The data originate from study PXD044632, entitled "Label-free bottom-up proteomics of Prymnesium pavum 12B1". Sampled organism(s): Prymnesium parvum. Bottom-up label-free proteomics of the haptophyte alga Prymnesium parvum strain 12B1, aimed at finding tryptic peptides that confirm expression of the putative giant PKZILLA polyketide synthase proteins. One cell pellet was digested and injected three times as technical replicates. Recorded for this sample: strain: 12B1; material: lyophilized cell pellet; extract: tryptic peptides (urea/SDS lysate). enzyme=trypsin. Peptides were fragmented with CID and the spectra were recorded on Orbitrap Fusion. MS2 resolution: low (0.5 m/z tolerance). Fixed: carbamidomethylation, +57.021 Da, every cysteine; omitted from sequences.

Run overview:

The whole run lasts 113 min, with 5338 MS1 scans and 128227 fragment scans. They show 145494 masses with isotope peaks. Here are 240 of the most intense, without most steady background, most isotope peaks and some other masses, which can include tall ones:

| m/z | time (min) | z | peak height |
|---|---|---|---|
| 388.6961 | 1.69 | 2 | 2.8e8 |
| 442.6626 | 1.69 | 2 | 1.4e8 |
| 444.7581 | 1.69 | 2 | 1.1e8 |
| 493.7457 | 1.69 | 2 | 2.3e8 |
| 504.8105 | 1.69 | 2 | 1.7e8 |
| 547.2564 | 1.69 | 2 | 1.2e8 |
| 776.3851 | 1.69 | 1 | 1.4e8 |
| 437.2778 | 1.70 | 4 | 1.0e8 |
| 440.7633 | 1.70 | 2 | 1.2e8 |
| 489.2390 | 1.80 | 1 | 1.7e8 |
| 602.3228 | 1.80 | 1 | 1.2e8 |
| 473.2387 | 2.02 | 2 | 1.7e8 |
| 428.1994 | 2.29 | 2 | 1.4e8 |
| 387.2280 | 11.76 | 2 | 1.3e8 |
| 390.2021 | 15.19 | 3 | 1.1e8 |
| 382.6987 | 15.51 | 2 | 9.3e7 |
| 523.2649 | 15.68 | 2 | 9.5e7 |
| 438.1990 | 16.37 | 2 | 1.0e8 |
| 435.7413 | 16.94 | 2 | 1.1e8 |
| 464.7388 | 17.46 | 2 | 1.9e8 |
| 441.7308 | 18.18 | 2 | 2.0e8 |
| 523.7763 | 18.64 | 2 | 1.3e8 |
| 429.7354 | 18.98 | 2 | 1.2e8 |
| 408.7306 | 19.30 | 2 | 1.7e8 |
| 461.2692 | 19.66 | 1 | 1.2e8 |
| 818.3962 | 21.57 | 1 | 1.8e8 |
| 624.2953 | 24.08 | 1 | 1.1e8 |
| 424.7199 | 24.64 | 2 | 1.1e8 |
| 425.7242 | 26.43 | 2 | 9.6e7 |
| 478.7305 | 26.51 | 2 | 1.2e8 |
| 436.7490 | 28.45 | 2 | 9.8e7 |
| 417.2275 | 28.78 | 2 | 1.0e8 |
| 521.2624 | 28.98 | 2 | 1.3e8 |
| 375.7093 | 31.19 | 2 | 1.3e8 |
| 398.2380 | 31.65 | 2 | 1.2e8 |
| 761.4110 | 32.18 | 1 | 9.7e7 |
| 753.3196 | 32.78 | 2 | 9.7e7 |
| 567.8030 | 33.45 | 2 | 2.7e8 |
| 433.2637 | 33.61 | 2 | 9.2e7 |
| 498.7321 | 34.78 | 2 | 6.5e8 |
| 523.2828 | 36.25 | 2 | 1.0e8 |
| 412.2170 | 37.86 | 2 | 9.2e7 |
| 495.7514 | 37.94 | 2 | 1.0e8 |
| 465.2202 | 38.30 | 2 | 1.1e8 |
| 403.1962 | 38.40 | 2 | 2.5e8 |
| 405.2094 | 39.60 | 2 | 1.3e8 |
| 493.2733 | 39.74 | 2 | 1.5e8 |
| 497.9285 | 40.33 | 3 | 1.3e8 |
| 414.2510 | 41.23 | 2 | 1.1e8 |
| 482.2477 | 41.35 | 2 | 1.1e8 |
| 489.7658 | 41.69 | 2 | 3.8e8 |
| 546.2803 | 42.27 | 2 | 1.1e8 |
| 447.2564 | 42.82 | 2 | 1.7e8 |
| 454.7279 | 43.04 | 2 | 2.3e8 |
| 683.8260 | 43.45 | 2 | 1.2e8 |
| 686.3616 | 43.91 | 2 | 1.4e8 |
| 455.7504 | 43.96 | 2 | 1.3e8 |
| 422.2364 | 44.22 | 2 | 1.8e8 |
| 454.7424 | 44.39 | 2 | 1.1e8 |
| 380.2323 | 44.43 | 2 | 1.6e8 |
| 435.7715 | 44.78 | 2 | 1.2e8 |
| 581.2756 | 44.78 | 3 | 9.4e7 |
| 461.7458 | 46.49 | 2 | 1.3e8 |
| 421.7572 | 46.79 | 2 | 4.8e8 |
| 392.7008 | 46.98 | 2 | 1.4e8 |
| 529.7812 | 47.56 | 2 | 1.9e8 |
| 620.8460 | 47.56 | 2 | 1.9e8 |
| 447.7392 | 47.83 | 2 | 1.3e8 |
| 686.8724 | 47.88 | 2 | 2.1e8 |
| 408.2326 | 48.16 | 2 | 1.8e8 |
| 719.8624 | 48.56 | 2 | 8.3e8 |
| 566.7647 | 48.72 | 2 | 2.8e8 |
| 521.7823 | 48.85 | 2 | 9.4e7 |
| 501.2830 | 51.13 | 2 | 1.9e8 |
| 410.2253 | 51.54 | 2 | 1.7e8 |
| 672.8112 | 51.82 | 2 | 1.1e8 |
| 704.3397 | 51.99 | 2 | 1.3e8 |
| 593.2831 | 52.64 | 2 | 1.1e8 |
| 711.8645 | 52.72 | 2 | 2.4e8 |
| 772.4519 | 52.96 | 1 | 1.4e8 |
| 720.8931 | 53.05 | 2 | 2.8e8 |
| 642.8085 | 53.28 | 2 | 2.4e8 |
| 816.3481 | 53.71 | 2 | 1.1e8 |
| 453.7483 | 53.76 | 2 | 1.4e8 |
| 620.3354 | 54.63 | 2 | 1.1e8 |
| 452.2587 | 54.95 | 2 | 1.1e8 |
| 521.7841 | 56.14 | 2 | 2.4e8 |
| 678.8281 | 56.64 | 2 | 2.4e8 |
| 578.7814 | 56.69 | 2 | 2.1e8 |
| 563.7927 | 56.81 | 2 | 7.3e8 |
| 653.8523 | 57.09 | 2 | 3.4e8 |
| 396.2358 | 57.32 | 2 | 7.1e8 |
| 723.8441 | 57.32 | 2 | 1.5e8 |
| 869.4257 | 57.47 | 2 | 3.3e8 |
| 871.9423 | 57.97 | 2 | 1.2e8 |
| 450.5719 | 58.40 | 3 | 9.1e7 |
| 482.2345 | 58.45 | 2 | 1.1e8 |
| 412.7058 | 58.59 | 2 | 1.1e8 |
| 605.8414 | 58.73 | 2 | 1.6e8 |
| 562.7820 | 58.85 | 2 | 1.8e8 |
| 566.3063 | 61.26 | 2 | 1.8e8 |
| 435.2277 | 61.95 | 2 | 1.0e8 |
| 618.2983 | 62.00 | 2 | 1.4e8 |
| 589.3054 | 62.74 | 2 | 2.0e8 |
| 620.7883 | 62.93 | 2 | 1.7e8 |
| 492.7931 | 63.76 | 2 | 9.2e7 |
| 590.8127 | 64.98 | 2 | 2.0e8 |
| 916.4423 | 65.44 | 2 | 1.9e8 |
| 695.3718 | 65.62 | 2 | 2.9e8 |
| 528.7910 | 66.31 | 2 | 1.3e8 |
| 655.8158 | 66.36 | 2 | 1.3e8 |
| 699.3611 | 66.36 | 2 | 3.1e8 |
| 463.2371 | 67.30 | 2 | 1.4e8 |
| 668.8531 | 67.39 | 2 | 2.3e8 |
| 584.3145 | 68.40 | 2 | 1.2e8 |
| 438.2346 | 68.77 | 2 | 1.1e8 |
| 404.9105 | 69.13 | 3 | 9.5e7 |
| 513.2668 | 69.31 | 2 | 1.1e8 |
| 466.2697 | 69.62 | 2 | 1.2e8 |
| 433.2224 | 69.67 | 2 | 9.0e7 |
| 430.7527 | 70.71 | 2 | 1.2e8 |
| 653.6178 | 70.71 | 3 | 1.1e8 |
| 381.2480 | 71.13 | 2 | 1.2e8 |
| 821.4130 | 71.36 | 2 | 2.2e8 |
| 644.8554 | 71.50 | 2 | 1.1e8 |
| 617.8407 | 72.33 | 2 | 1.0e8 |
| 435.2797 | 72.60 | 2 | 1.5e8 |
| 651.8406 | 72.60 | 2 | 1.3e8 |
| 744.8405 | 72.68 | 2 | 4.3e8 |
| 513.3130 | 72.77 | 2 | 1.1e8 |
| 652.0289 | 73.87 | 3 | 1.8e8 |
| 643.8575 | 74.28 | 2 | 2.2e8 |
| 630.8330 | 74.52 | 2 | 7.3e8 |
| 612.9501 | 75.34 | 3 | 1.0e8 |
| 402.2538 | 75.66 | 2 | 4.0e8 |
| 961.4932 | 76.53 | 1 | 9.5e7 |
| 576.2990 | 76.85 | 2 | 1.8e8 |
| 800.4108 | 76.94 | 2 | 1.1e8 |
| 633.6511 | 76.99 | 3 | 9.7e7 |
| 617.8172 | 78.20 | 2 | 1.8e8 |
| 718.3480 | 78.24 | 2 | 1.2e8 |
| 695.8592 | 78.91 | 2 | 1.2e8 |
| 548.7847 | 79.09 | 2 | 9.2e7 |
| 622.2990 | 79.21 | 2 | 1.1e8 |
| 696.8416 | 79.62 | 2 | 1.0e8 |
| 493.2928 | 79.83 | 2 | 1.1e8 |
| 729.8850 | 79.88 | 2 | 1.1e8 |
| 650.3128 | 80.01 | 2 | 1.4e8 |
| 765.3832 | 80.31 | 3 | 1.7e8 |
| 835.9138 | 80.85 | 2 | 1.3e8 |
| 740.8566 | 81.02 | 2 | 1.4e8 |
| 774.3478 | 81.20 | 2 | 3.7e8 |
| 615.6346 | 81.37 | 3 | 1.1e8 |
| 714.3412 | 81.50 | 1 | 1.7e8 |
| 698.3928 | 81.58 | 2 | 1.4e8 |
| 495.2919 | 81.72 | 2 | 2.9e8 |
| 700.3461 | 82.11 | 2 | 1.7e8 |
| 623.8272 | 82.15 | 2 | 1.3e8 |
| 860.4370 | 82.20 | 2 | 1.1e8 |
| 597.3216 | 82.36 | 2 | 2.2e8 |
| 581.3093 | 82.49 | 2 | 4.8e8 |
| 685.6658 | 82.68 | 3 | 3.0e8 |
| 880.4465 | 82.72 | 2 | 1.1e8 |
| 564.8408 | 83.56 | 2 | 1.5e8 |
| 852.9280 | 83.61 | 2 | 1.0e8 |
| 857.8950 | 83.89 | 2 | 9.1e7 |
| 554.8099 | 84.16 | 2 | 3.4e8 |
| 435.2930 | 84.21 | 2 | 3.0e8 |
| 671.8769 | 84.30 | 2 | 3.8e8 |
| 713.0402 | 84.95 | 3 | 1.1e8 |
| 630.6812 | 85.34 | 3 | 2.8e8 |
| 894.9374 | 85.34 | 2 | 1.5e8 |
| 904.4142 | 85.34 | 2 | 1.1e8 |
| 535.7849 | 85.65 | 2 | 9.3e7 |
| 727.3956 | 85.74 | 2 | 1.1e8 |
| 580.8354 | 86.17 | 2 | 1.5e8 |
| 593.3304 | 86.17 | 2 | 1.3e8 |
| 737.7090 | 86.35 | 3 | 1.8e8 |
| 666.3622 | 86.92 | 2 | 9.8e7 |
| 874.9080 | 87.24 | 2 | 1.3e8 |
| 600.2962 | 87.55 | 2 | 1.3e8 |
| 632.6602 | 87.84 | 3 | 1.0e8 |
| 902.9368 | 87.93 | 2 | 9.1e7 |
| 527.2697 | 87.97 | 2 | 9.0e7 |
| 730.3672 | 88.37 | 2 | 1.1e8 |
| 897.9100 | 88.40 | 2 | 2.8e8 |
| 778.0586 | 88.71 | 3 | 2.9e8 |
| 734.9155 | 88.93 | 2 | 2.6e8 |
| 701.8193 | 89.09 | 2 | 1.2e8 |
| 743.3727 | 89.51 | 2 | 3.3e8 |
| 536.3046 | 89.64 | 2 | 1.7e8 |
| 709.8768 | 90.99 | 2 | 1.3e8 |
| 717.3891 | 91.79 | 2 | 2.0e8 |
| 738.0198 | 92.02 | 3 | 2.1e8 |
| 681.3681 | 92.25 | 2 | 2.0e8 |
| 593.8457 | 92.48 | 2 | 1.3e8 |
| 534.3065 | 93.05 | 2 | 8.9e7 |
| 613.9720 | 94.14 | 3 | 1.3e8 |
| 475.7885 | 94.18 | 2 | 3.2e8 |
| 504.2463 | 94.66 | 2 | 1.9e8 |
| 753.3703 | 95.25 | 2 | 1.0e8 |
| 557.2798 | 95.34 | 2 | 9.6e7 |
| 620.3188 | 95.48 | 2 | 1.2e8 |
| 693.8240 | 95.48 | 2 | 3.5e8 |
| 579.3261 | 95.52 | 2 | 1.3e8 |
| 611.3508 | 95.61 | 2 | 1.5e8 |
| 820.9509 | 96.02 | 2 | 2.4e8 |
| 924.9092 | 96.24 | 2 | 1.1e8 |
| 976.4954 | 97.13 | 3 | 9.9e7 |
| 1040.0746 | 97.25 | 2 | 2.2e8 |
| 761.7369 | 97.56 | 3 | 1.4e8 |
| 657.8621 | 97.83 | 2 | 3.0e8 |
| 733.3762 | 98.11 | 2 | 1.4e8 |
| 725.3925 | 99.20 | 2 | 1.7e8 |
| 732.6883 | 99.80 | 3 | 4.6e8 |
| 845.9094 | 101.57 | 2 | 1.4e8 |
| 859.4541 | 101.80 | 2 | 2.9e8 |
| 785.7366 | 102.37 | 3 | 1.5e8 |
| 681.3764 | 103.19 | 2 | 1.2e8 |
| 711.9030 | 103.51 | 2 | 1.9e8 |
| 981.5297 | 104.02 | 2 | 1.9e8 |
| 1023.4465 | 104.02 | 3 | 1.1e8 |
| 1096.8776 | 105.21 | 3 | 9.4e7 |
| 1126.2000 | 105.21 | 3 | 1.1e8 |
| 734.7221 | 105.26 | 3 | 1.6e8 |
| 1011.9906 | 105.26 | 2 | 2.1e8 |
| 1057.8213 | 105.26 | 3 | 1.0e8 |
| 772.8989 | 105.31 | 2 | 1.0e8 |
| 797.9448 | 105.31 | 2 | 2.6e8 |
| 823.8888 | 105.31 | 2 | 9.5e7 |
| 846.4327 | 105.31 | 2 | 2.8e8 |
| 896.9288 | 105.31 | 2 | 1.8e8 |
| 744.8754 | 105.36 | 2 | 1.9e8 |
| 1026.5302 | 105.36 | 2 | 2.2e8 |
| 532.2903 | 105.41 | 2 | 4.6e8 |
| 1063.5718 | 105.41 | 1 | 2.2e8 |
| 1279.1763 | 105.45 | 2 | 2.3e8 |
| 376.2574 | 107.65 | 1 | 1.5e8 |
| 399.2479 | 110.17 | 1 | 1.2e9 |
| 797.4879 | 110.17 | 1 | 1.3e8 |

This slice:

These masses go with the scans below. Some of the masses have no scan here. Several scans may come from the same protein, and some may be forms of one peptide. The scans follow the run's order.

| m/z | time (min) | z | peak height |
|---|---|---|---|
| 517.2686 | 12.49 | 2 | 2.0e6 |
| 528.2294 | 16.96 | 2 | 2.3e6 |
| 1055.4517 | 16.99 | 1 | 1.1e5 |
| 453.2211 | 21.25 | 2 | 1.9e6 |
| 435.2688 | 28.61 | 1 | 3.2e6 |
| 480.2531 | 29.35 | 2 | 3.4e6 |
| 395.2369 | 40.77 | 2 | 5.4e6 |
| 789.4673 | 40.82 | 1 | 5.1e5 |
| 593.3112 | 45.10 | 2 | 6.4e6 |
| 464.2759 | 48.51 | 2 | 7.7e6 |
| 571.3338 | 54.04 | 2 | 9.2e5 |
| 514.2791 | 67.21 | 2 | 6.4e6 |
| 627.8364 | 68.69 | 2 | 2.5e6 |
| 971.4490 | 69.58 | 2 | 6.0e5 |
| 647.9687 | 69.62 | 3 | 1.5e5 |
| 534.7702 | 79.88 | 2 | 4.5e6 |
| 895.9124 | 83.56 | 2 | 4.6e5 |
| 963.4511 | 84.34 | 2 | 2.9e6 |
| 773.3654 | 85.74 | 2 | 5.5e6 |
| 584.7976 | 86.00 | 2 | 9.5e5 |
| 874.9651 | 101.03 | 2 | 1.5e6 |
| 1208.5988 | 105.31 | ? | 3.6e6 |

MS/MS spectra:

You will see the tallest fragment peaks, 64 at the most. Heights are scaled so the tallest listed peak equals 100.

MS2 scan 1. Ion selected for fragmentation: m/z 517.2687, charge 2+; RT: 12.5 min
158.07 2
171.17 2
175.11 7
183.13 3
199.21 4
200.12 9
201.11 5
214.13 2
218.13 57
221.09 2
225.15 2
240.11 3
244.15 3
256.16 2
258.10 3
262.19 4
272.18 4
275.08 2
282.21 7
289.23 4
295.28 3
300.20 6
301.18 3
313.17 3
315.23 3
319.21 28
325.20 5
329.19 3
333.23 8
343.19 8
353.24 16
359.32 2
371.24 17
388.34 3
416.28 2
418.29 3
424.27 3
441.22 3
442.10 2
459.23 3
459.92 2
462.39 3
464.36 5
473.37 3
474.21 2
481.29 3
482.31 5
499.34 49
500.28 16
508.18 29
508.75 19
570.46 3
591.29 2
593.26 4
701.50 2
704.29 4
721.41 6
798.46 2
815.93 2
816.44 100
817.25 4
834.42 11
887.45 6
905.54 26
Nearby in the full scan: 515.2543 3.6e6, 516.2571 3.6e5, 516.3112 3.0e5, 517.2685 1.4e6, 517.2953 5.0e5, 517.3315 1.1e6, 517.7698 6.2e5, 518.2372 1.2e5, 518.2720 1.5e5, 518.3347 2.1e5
Leading candidate: KAIQEMDAK (almost certain, 99%)
Protein: CSC1/OSCA1-like cytosolic domain-containing protein (AB1Y20_010460, A0AB34IPL9)
What each peak is: {"b7": 816.44, "y2": 218.13, "p-H2O++": 508.18, "y8": 905.54, "y7": 834.42, "b2": 200.12, "y3": 333.23, "y6": 721.41, "b7 iso1": 817.25, "y5": 593.26, "y6-NH3": 704.29, "b4-NH3": 424.27, "y3-H2O": 315.23, "b3": 313.17, "b2-NH3": 183.13, "b5": 570.46, "b3-H2O": 295.28, "b4": 441.22, "b7-H2O": 798.46, "b6": 701.50}

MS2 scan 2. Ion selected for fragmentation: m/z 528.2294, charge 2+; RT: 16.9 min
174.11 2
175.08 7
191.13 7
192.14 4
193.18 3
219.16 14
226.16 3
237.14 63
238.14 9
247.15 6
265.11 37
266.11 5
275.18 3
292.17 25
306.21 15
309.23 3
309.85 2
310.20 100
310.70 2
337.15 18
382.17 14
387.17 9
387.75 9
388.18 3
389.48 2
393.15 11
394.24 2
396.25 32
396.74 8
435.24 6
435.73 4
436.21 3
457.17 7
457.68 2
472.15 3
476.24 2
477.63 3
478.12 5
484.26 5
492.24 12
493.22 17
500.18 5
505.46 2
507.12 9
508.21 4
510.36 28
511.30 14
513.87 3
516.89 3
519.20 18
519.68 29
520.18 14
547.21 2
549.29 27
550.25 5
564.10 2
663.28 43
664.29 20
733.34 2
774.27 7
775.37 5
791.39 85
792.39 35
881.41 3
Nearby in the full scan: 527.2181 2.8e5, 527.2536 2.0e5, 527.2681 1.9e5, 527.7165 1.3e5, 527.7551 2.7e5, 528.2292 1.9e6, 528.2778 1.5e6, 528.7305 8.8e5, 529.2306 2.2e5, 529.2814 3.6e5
Leading candidate: TYQNGGEMR (almost certain, 99%)
Protein: CSC1/OSCA1-like cytosolic domain-containing protein (AB1Y20_010460, A0AB34IPL9)
What each peak is: {"y7": 791.39, "a2": 237.14, "y6": 663.28, "b2": 265.11, "y7 iso1": 792.39, "y7++": 396.25, "y5": 549.29, "y6 iso1": 664.29, "p-H2O++": 519.20, "y2": 306.21, "y4": 492.24, "b3": 393.15, "y7-H2O++": 387.17, "b4": 507.12, "y7-NH3": 774.27, "y1": 175.08, "y3": 435.24, "b2-H2O": 247.15, "y5 iso1": 550.25, "y5++": 275.18, "b8": 881.41, "b7-NH3": 733.34, "b3 iso1": 394.24, "b5-NH3": 547.21}

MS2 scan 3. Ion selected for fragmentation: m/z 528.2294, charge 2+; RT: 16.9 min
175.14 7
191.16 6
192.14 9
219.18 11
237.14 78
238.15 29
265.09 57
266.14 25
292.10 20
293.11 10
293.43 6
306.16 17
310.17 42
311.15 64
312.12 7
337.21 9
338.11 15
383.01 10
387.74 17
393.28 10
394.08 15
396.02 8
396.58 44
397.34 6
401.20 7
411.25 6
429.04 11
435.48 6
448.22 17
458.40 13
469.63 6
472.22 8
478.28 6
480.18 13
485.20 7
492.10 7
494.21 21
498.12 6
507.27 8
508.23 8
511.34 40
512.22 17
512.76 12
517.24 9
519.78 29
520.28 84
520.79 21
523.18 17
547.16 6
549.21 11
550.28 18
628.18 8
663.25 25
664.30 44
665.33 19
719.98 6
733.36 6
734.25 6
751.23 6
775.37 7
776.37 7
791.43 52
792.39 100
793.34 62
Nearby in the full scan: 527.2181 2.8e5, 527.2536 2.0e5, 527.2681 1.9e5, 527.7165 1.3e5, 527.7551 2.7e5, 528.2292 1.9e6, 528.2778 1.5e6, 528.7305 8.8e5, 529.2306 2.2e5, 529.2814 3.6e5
The same precursor as scan 2 and at about the same time. The peaks in common include that scan's b4, y1, y2, y4, y5, y6, y7 and y7++.
Leading candidate: TYQNGGEMR (almost certain, 99%)
Protein: CSC1/OSCA1-like cytosolic domain-containing protein (AB1Y20_010460, A0AB34IPL9)
What each peak is: {"a2": 237.14, "b2": 265.09, "y7": 791.43, "y7++": 396.58, "y6": 663.25, "y2": 306.16, "y5": 549.21, "b3": 393.28, "b4": 507.27, "y1": 175.14, "y4": 492.10, "b5-NH3": 547.16, "b7-NH3": 733.36}

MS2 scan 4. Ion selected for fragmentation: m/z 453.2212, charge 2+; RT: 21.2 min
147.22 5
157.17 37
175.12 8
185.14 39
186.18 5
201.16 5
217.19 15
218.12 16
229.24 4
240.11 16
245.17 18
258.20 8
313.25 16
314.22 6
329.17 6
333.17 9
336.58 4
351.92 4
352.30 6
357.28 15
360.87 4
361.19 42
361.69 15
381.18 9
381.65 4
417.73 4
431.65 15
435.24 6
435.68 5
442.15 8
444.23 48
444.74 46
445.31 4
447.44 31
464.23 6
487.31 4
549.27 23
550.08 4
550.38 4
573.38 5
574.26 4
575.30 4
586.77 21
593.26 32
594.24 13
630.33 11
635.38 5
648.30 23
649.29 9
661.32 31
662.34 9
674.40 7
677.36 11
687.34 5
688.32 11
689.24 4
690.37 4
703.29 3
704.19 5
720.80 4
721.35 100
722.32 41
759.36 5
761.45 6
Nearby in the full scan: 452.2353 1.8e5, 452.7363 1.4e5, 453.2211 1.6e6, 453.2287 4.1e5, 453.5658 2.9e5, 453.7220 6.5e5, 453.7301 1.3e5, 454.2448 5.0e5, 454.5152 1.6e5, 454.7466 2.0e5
Compared with scan 1, this peptide measures about 128.09 Da lighter. The peaks in common include that scan's y2, y3, y5 and y6. Shifted by that mass: scan 1's b3 to 185.14 (b2 here), b4 to 313.25 (b3 here), b5 to 442.15 (b4 here), b6 to 573.38 (b5 here), b7 to 688.32 (b6 here).
Leading candidate: AIQEMDAK (almost certain, 99%)
Protein: CSC1/OSCA1-like cytosolic domain-containing protein (AB1Y20_010460, A0AB34IPL9)
What each peak is: {"y6": 721.35, "p-H2O++": 444.23, "y6++": 361.19, "y6 iso1": 722.32, "b2": 185.14, "a2": 157.17, "y5": 593.26, "b3": 313.25, "y2": 218.12, "y5 iso1": 594.24, "b6": 688.32, "y3": 333.17, "b4": 442.15, "y4": 464.23, "y2-NH3": 201.16, "y1": 147.22, "b5": 573.38, "b7": 759.36, "y7++": 417.73, "b6 iso1": 689.24, "y5-H2O": 575.30, "y6-H2O": 703.29}

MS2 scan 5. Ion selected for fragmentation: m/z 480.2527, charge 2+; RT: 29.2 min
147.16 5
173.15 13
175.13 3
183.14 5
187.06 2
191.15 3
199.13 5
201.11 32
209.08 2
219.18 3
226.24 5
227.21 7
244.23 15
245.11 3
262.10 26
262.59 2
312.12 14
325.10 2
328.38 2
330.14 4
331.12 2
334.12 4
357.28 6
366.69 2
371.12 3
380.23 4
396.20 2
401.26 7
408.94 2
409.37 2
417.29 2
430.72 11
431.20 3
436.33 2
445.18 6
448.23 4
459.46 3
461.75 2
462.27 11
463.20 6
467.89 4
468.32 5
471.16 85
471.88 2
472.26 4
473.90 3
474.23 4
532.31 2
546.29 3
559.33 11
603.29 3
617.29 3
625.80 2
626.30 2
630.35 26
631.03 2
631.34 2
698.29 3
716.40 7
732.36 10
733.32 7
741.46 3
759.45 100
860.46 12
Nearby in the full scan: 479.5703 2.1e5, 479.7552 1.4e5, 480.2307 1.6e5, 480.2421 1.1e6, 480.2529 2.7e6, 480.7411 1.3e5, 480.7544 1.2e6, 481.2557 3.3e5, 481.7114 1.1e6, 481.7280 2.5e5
Leading candidate: VTEASDLPK (almost certain, 99%)
Protein: CSC1/OSCA1-like cytosolic domain-containing protein (AB1Y20_010460, A0AB34IPL9)
What each peak is: {"y7": 759.45, "p-H2O++": 471.16, "b2": 201.11, "y6": 630.35, "y2": 244.23, "b3-H2O": 312.12, "a2": 173.15, "y8": 860.46, "y5": 559.33, "y8++": 430.72, "b7": 716.40, "y2-NH3": 227.21, "b4": 401.26, "y3": 357.28, "y2-H2O": 226.24, "b2-H2O": 183.14, "y1": 147.16, "y7++": 380.23, "b3": 330.14, "b7-H2O": 698.29, "y7-H2O": 741.46, "b6": 603.29}

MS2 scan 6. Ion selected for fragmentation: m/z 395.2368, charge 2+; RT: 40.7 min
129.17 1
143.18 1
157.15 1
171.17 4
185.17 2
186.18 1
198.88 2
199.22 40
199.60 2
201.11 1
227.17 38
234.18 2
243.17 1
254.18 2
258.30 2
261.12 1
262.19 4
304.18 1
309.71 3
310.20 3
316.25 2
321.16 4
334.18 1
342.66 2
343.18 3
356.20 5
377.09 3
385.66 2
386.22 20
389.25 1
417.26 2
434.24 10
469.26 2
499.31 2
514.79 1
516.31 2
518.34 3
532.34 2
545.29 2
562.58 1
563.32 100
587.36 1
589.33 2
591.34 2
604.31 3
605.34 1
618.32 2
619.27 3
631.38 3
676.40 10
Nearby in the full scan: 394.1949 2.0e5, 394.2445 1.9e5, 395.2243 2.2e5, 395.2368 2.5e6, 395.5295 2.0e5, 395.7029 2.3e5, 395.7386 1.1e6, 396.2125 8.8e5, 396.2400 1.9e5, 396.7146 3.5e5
Leading candidate: LLEISSK (almost certain, 99%)
Protein: CSC1/OSCA1-like cytosolic domain-containing protein (AB1Y20_010460, A0AB34IPL9)
What each peak is: {"y5": 563.32, "a2": 199.22, "b2": 227.17, "p-H2O++": 386.22, "y6": 676.40, "y4": 434.24, "b3": 356.20, "y3": 321.16, "y4-NH3": 417.26}

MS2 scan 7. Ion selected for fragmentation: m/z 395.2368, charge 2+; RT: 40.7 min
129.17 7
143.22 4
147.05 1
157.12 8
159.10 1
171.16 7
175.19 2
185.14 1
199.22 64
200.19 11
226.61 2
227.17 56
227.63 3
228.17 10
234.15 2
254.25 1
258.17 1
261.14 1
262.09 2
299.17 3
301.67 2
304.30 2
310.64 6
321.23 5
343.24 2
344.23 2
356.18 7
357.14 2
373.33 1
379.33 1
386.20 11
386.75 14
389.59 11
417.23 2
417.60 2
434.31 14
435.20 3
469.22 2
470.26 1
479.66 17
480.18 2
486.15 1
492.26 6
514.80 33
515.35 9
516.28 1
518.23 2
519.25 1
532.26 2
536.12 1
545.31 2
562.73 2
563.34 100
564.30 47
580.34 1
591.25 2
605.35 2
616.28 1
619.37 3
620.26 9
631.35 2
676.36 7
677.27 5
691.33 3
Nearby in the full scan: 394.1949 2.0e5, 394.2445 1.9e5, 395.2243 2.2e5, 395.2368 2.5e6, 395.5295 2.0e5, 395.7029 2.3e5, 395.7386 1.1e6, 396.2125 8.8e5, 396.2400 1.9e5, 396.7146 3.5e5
The same precursor as scan 6 and at about the same time. Shared peaks include that scan's b2, b3, y3, y4, y5 and y6.
Leading candidate: LLEISSK (almost certain, 99%)
Protein: CSC1/OSCA1-like cytosolic domain-containing protein (AB1Y20_010460, A0AB34IPL9)
What each peak is: {"y5": 563.34, "a2": 199.22, "b2": 227.17, "y5 iso1": 564.30, "y4": 434.31, "p-H2O++": 386.20, "b3": 356.18, "y1-H2O": 129.17, "y6": 676.36, "y3": 321.23, "y4 iso1": 435.20, "y5-H2O": 545.31, "b3 iso1": 357.14}

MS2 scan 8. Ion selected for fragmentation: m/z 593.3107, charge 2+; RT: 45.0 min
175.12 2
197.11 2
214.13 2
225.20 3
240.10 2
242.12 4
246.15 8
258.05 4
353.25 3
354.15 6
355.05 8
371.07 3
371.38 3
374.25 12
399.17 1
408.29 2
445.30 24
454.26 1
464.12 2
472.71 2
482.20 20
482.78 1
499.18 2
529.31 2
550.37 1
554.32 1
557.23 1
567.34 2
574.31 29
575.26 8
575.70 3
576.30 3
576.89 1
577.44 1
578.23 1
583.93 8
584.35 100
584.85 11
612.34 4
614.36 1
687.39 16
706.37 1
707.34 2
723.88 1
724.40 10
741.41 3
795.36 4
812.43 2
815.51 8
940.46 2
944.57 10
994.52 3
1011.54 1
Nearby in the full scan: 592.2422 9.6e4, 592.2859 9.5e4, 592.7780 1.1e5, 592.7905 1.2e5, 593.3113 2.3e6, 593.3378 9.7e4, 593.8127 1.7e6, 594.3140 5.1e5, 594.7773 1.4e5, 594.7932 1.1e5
Leading candidate: QLEQLEAQAR (almost certain, 99%)
Protein: CSC1/OSCA1-like cytosolic domain-containing protein (AB1Y20_010460, A0AB34IPL9)
What each peak is: {"p-H2O++": 584.35, "y5": 574.31, "y4": 445.30, "b4-NH3": 482.20, "y6": 687.39, "y3": 374.25, "b6-NH3": 724.40, "y8": 944.57, "y2": 246.15, "y7": 815.51, "y5 iso1": 575.26, "b3-NH3": 354.15, "b7-NH3": 795.36, "b5": 612.34, "b2": 242.12, "b3": 371.07, "b2-NH3": 225.20, "b9-NH3": 994.52, "b3-H2O": 353.25, "b6": 741.41, "a2": 214.13, "b4": 499.18, "y7++": 408.29, "y1": 175.12, "b7": 812.43, "b8": 940.46, "b9": 1011.54}

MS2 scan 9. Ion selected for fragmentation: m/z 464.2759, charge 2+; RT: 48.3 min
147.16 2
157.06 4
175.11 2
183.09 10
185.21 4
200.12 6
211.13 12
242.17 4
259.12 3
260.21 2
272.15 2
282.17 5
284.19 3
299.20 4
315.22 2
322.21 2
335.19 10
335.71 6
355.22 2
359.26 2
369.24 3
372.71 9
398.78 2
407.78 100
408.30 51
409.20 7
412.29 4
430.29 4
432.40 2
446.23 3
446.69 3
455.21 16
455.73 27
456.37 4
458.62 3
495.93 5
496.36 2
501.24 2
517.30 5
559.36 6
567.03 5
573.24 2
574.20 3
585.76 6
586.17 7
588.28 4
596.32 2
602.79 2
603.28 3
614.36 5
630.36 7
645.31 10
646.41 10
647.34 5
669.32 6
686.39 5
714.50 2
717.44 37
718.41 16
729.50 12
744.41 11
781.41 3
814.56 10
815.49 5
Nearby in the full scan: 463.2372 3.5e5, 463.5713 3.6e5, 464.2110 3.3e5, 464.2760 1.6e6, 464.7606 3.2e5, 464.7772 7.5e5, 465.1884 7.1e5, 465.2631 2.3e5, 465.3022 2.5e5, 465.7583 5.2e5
Leading candidate: LPASAEVLK (almost certain, 98%)
Protein: CSC1/OSCA1-like cytosolic domain-containing protein (AB1Y20_010460, A0AB34IPL9)
What each peak is: {"y8++": 407.78, "y7": 717.44, "y7 iso1": 718.41, "p-H2O++": 455.21, "b2": 211.13, "y6": 646.41, "y8": 814.56, "a2": 183.09, "y5": 559.36, "y8 iso1": 815.49, "y6 iso1": 647.34, "b3": 282.17, "a5": 412.29, "y2-H2O": 242.17, "b8": 781.41, "b4": 369.24, "y3": 359.26, "y1": 147.16, "y2": 260.21}

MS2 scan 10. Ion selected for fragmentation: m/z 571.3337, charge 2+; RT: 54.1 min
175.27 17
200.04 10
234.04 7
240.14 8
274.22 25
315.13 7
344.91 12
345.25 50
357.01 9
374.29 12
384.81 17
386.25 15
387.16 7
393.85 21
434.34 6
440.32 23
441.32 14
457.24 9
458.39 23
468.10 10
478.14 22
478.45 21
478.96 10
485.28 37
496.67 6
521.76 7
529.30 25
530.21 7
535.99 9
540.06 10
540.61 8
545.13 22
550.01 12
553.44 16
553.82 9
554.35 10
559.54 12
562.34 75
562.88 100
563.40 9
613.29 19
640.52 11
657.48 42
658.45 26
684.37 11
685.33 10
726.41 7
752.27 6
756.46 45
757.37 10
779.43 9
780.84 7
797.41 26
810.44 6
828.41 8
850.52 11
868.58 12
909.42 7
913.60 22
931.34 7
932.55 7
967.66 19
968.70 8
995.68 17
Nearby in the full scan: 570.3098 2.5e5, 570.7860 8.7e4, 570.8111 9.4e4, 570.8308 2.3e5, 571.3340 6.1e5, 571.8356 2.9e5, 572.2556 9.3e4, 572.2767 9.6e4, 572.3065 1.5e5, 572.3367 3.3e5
Leading candidate: VSAQVQALAVR (almost certain, 99%)
Protein: CSC1/OSCA1-like cytosolic domain-containing protein (AB1Y20_010460, A0AB34IPL9)
What each peak is: {"p-H2O++": 562.34, "y3": 345.25, "y7": 756.46, "y6": 657.48, "b5": 485.28, "b8": 797.41, "y2": 274.22, "y5": 529.30, "y4-H2O": 440.32, "y4": 458.39, "y9++": 478.45, "b10": 967.66, "b6": 613.29, "y1": 175.27, "b4": 386.25, "b9": 868.58, "b7": 684.37, "b9-H2O": 850.52, "y7 iso1": 757.37, "b8-H2O": 779.43, "b3-H2O": 240.14, "b10 iso1": 968.70, "y5 iso1": 530.21, "y10++": 521.76}

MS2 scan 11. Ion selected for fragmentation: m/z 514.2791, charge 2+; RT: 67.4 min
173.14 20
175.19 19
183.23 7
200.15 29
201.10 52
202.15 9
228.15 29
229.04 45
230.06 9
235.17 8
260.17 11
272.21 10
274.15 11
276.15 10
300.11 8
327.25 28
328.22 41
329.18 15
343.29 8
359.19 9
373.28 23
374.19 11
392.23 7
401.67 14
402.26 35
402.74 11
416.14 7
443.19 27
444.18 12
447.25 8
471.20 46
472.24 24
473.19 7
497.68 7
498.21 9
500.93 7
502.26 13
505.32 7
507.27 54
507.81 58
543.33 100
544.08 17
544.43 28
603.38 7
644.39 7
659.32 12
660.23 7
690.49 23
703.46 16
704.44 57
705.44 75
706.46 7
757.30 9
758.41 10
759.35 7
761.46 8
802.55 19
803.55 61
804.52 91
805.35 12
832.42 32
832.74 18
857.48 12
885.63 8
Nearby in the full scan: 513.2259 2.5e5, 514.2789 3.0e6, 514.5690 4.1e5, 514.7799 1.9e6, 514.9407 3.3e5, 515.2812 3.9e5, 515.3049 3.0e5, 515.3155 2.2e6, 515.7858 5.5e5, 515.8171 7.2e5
Leading candidate: unassigned

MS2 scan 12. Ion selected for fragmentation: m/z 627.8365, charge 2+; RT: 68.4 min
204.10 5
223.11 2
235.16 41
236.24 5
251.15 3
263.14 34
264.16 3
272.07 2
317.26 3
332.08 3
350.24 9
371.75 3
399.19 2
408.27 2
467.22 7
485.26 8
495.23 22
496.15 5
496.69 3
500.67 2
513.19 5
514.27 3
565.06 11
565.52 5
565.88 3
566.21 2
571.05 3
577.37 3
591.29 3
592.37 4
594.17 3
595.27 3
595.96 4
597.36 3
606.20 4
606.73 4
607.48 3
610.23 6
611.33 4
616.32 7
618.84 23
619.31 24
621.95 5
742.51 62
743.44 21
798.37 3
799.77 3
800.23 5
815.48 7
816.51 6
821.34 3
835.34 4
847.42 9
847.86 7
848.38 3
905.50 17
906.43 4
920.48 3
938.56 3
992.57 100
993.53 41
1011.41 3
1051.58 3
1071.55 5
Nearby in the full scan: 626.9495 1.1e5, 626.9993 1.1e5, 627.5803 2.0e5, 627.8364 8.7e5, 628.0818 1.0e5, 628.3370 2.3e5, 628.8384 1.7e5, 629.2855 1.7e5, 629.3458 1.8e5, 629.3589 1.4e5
Leading candidate: YVSYPTQVLGK (almost certain, 99%)
Protein: Solute carrier family 35 member B1 (AB1Y20_001187, A0AB34KCV3)
What each peak is: {"y9": 992.57, "y7": 742.51, "y9 iso1": 993.53, "a2": 235.16, "b2": 263.14, "p-H2O++": 618.84, "b4-H2O": 495.23, "y7 iso1": 743.44, "y8": 905.50, "b3": 350.24, "a4": 485.26, "b5": 610.23, "b4-H2O iso1": 496.15, "y2": 204.10, "b4": 513.19, "b5-H2O": 592.37, "y8 iso1": 906.43, "b8-H2O": 920.48, "y3": 317.26, "b9": 1051.58, "b3-H2O": 332.08, "b8": 938.56, "y7++": 371.75, "b7-H2O": 821.34}

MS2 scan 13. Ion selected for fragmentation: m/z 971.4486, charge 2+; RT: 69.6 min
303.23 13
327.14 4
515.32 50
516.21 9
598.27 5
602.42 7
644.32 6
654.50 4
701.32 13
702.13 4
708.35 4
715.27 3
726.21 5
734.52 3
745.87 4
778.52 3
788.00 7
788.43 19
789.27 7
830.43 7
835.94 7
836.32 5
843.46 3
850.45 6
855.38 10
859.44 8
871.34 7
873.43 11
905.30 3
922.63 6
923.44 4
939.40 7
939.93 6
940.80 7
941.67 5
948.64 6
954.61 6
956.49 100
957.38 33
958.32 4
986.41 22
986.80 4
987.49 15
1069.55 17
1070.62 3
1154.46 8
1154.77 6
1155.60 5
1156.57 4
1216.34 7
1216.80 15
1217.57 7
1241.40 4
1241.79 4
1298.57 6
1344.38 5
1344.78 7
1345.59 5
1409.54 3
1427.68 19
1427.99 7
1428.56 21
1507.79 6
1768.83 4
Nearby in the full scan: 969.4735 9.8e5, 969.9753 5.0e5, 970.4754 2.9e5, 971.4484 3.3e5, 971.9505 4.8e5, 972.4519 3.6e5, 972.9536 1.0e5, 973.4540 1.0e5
Leading candidate: SAIYYQM(+15.99)LPASGEPDQR (almost certain, 99%)
Protein: CSC1/OSCA1-like cytosolic domain-containing protein (AB1Y20_010460, A0AB34IPL9)
What each peak is: {"y9": 956.49, "y4": 515.32, "y9 iso1": 957.38, "b8": 986.41, "y7": 788.43, "b13": 1427.68, "y10": 1069.55, "y11": 1216.80, "y2": 303.23, "y6": 701.32, "b7": 873.43, "b7-H2O": 855.38, "y4 iso1": 516.21, "y8": 859.44, "b10": 1154.46, "y14++": 835.94, "y9-NH3": 939.40, "y12": 1344.78, "y7 iso1": 789.27, "y5": 644.32, "b12": 1298.57, "y12 iso1": 1345.59, "b5": 598.27, "b6-H2O": 708.35, "y6 iso1": 702.13, "y10 iso1": 1070.62}

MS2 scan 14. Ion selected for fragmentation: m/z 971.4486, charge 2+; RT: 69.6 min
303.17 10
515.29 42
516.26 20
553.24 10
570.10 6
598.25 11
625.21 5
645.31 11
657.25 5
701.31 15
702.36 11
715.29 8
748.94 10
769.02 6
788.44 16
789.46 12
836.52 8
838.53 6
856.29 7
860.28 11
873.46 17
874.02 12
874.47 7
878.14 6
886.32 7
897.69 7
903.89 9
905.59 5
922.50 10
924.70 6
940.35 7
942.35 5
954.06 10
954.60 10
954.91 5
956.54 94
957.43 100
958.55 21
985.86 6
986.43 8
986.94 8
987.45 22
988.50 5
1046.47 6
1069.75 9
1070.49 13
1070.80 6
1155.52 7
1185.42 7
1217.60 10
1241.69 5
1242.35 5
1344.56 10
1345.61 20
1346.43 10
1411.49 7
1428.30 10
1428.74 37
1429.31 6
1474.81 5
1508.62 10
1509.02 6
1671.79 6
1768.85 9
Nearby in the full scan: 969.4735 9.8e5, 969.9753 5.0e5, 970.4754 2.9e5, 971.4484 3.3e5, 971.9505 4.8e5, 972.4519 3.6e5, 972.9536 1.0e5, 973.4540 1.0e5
Same precursor as scan 13 and at about the same time. Recurring here: that scan's b8, y2, y4, y6, y7, y9, y10 and y12.
Leading candidate: SAIYYQM(+15.99)LPASGEPDQR (highly likely, 90%)
Protein: CSC1/OSCA1-like cytosolic domain-containing protein (AB1Y20_010460, A0AB34IPL9)
What each peak is: {"y9": 956.54, "y4": 515.29, "b7": 873.46, "y7": 788.44, "y6": 701.31, "b5": 598.25, "y12": 1344.56, "y2": 303.17, "y10": 1069.75, "b8": 986.43, "b7-NH3": 856.29, "b11": 1241.69}

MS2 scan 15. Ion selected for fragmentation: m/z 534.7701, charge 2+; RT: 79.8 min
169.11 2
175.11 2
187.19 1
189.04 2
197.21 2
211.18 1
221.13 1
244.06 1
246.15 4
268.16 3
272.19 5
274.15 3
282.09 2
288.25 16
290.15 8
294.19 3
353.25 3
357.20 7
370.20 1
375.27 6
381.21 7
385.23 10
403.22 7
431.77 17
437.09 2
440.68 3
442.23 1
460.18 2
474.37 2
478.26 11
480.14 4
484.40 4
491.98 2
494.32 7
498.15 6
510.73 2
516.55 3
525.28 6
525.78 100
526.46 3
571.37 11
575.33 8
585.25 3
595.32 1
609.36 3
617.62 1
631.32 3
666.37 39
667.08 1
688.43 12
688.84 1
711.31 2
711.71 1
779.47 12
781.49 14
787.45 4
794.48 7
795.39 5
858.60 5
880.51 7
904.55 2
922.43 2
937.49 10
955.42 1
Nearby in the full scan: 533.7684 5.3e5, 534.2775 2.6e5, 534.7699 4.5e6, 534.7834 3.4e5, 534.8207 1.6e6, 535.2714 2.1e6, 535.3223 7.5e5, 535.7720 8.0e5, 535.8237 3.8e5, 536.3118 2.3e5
Leading candidate: MGTIGDSIFK (almost certain, 98%)
Protein: CSC1/OSCA1-like cytosolic domain-containing protein (AB1Y20_010460, A0AB34IPL9)
What each peak is: {"p-H2O++": 525.78, "y6": 666.37, "y8-H2O++": 431.77, "y7": 779.47, "y9": 937.49, "b4-H2O": 385.23, "b3": 290.15, "b6": 575.33, "b4": 403.22, "y4": 494.32, "y8": 880.51, "a4": 375.27, "b3-H2O": 272.19, "y2": 294.19, "y5": 609.36, "b5": 460.18, "b9-H2O": 904.55, "b9": 922.43}

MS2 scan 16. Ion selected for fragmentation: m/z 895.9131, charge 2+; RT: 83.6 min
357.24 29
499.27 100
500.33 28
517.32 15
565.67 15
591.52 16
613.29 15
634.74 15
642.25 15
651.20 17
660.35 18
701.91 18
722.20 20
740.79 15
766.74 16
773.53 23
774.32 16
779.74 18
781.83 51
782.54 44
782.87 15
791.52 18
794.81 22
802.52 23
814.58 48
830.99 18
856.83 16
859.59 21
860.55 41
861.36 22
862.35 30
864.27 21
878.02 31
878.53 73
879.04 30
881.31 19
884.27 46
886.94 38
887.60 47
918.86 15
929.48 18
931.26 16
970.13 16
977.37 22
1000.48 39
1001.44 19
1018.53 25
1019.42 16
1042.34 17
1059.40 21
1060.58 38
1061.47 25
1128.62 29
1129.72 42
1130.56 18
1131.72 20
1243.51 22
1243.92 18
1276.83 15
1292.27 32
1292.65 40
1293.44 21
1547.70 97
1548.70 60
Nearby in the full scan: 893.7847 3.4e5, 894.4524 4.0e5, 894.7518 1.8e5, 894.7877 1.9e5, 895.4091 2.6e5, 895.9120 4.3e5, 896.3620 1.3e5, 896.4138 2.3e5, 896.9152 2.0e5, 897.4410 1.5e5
Leading candidate: VEFGDDKADYMYLPK (almost certain, 99%)
Protein: CSC1/OSCA1-like cytosolic domain-containing protein (AB1Y20_010460, A0AB34IPL9)
What each peak is: {"b13": 1547.70, "b13 iso1": 1548.70, "y13++": 781.83, "y6": 814.58, "y8": 1000.48, "p-H2O++": 886.94, "b8": 862.35, "y3": 357.24, "y9": 1128.62, "y10 or a11": 1243.51, "b9": 977.37, "y8 iso1": 1001.44, "y7": 929.48}

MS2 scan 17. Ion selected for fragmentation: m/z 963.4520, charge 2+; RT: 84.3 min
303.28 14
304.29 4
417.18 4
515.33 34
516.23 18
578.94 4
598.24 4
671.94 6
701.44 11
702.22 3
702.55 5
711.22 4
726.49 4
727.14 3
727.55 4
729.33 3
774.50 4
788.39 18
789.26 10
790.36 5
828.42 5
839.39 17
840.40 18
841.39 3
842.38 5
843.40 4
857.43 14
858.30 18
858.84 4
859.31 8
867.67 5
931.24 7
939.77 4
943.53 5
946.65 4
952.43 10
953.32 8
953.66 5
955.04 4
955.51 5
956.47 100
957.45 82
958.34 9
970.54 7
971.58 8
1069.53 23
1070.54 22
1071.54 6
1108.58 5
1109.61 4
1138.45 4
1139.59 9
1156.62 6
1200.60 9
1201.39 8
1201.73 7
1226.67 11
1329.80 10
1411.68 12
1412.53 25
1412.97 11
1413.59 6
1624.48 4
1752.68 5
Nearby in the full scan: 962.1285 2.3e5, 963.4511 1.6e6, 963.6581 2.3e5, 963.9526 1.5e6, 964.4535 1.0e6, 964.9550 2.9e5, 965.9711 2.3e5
Relative to scan 13, this peptide measures about 15.99 Da lighter. Recurring here: that scan's b5, y2, y4, y6, y7, y9 and y10. Shifted by that mass: that scan's b7 to 857.43, b8 to 970.54, b10 to 1138.45, b13 to 1411.68, y11 to 1200.60.
Leading candidate: SAIYYQMLPASGEPDQR (almost certain, 99%)
Protein: CSC1/OSCA1-like cytosolic domain-containing protein (AB1Y20_010460, A0AB34IPL9)
What each peak is: {"y9": 956.47, "y4": 515.33, "y10": 1069.53, "y7": 788.39, "b7-NH3": 840.40, "b7-H2O": 839.39, "y2": 303.28, "b7": 857.43, "b13": 1411.68, "y6": 701.44, "y7 iso1": 789.26, "b8-H2O": 952.43, "y11": 1200.60, "b8": 970.54, "y8-NH3": 842.38, "b6": 726.49, "b4-H2O": 417.18, "b5": 598.24, "b10": 1138.45}

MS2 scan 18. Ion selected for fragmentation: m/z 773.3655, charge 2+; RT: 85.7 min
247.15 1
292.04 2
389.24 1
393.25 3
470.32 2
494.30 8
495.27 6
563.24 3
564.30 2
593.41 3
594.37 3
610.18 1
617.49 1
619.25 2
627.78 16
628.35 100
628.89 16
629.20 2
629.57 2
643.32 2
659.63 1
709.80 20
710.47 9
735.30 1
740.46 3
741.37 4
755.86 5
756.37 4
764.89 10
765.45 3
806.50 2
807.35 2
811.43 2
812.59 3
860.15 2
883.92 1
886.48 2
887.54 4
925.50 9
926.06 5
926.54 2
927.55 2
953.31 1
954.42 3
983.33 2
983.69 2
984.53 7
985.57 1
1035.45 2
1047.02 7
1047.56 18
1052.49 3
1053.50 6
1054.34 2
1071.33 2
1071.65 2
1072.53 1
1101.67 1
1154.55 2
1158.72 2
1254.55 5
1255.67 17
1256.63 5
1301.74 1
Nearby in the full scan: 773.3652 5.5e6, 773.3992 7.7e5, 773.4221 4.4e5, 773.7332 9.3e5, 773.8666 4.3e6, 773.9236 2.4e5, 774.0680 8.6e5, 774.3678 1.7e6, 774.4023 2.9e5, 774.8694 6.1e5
Leading candidate: GAYPSSGDAFVTFAR (almost certain, 99%)
Protein: CSC1/OSCA1-like cytosolic domain-containing protein (AB1Y20_010460, A0AB34IPL9)
What each peak is: {"y13++": 709.80, "y12++": 627.78, "a10": 925.50, "y4": 494.30, "y10-NH3": 1053.50, "y12": 1254.55, "y5": 593.41, "y3": 393.25, "y6": 740.46, "b6": 563.24, "b3": 292.04, "y10-NH3 iso1": 1054.34, "b8": 735.30}

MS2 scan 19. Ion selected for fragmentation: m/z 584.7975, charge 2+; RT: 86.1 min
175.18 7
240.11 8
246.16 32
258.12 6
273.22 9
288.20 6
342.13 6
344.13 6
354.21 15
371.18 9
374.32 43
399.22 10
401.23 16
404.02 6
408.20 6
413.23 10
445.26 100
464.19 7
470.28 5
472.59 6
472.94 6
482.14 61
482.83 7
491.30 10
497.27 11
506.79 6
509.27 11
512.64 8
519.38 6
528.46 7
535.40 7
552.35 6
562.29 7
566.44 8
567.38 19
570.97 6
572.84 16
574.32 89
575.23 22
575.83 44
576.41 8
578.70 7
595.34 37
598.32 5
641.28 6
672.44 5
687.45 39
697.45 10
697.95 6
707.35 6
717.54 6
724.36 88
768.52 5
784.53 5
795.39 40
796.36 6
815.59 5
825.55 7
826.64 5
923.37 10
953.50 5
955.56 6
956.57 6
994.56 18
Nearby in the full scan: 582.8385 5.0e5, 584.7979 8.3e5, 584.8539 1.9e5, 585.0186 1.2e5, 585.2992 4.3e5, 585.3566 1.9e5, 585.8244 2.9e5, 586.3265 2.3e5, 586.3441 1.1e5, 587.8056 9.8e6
Against scan 8, this peptide measures about 17.03 Da lighter. Shared peaks include scan 8's y1, y2, y3, y4, y5, y6, y7 and y7++. Moved by the same mass: that scan's b3 to 354.21, b4 to 482.14, b5 to 595.34, b6 to 724.36, b7 to 795.39.
Leading candidate: (-17.03)-QLEQLEAQAR (almost certain, 99%)
Protein: CSC1/OSCA1-like cytosolic domain-containing protein (AB1Y20_010460, A0AB34IPL9)
What each peak is: {"y4": 445.26, "y5": 574.32, "b6": 724.36, "b4": 482.14, "p-H2O++": 575.83, "y3": 374.32, "b7": 795.39, "y6": 687.45, "b5": 595.34, "y2": 246.16, "y5 iso1": 575.23, "b9": 994.56, "b3": 354.21, "b8": 923.37, "y7-H2O++": 399.22, "y1": 175.18, "b4-H2O": 464.19, "b6-NH3": 707.35, "y8++": 472.94, "y7++": 408.20, "b7 iso1": 796.36, "y7": 815.59}

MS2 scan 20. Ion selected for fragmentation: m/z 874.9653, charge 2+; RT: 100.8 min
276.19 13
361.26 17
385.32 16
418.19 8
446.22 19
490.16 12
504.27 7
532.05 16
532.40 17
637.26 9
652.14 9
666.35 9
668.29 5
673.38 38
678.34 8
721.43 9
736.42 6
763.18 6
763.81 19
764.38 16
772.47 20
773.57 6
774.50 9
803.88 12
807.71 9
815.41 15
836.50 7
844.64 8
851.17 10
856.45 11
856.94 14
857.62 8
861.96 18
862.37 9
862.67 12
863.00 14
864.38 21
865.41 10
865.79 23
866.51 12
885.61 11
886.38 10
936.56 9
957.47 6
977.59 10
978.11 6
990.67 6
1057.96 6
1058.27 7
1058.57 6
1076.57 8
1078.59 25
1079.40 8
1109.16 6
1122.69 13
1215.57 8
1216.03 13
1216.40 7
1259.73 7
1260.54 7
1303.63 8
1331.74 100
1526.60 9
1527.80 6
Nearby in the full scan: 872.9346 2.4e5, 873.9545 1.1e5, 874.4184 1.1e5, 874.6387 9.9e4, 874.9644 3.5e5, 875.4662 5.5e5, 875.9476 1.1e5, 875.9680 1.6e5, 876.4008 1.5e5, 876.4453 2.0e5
Leading candidate: AAFQPYGEIVNITVAR (highly likely, 90%)
Protein: CSC1/OSCA1-like cytosolic domain-containing protein (AB1Y20_010460, A0AB34IPL9)
What each peak is: {"y12": 1331.74, "y6": 673.38, "p-H2O++": 865.79, "b8": 864.38, "y7": 772.47, "y4": 446.22, "y14++": 803.88, "y8": 885.61, "b9": 977.59, "b8 iso1": 865.41, "y12++": 666.35, "y13-H2O++": 721.43, "b6": 678.34, "b4": 418.19, "b12": 1303.63, "b10": 1076.57, "a8": 836.50, "y7 iso1": 773.57, "b10-H2O": 1058.57}

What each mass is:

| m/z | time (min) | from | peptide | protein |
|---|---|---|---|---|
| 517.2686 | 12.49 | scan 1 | KAIQEMDAK | CSC1/OSCA1-like cytosolic domain-containing protein (A0AB34IPL9) |
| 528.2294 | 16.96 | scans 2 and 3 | TYQNGGEMR | CSC1/OSCA1-like cytosolic domain-containing protein (A0AB34IPL9) |
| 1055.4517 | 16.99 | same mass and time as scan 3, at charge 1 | TYQNGGEMR | CSC1/OSCA1-like cytosolic domain-containing protein (A0AB34IPL9) |
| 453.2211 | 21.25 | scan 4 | AIQEMDAK | CSC1/OSCA1-like cytosolic domain-containing protein (A0AB34IPL9) |
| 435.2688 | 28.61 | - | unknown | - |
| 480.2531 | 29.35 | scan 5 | VTEASDLPK | CSC1/OSCA1-like cytosolic domain-containing protein (A0AB34IPL9) |
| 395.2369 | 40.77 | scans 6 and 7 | LLEISSK | CSC1/OSCA1-like cytosolic domain-containing protein (A0AB34IPL9) |
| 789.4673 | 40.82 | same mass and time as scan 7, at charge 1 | LLEISSK | CSC1/OSCA1-like cytosolic domain-containing protein (A0AB34IPL9) |
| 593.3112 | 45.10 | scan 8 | QLEQLEAQAR | CSC1/OSCA1-like cytosolic domain-containing protein (A0AB34IPL9) |
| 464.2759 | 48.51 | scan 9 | LPASAEVLK | CSC1/OSCA1-like cytosolic domain-containing protein (A0AB34IPL9) |
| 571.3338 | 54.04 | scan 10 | VSAQVQALAVR | CSC1/OSCA1-like cytosolic domain-containing protein (A0AB34IPL9) |
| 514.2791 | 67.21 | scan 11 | unknown | - |
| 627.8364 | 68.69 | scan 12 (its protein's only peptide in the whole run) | YVSYPTQVLGK | Solute carrier family 35 member B1 (A0AB34KCV3) (rests on one peptide) |
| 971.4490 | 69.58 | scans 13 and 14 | SAIYYQM(+15.99)LPASGEPDQR | CSC1/OSCA1-like cytosolic domain-containing protein (A0AB34IPL9) |
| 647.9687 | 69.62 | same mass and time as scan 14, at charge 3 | SAIYYQM(+15.99)LPASGEPDQR | CSC1/OSCA1-like cytosolic domain-containing protein (A0AB34IPL9) |
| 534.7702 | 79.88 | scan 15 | MGTIGDSIFK | CSC1/OSCA1-like cytosolic domain-containing protein (A0AB34IPL9) |
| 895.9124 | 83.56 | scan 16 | VEFGDDKADYMYLPK | CSC1/OSCA1-like cytosolic domain-containing protein (A0AB34IPL9) |
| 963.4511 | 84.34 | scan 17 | SAIYYQMLPASGEPDQR | CSC1/OSCA1-like cytosolic domain-containing protein (A0AB34IPL9) |
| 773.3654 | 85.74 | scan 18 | GAYPSSGDAFVTFAR | CSC1/OSCA1-like cytosolic domain-containing protein (A0AB34IPL9) |
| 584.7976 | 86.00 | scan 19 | (-17.03)-QLEQLEAQAR | CSC1/OSCA1-like cytosolic domain-containing protein (A0AB34IPL9) |
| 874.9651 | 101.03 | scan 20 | AAFQPYGEIVNITVAR | CSC1/OSCA1-like cytosolic domain-containing protein (A0AB34IPL9) |
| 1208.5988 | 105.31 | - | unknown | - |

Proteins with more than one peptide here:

- Scans 1, 2, 3, 4, 5, 6, 7, 8, 9, 10, 13, 14, 15, 16, 17, 18, 19 and 20: 13 peptides of CSC1/OSCA1-like cytosolic domain-containing protein (AB1Y20_010460, A0AB34IPL9). These scans cover residues 68-74, 170-178, 265-280, 291-300, 303-319, 349-381, 495-505 and 812-845 of its 855 residues.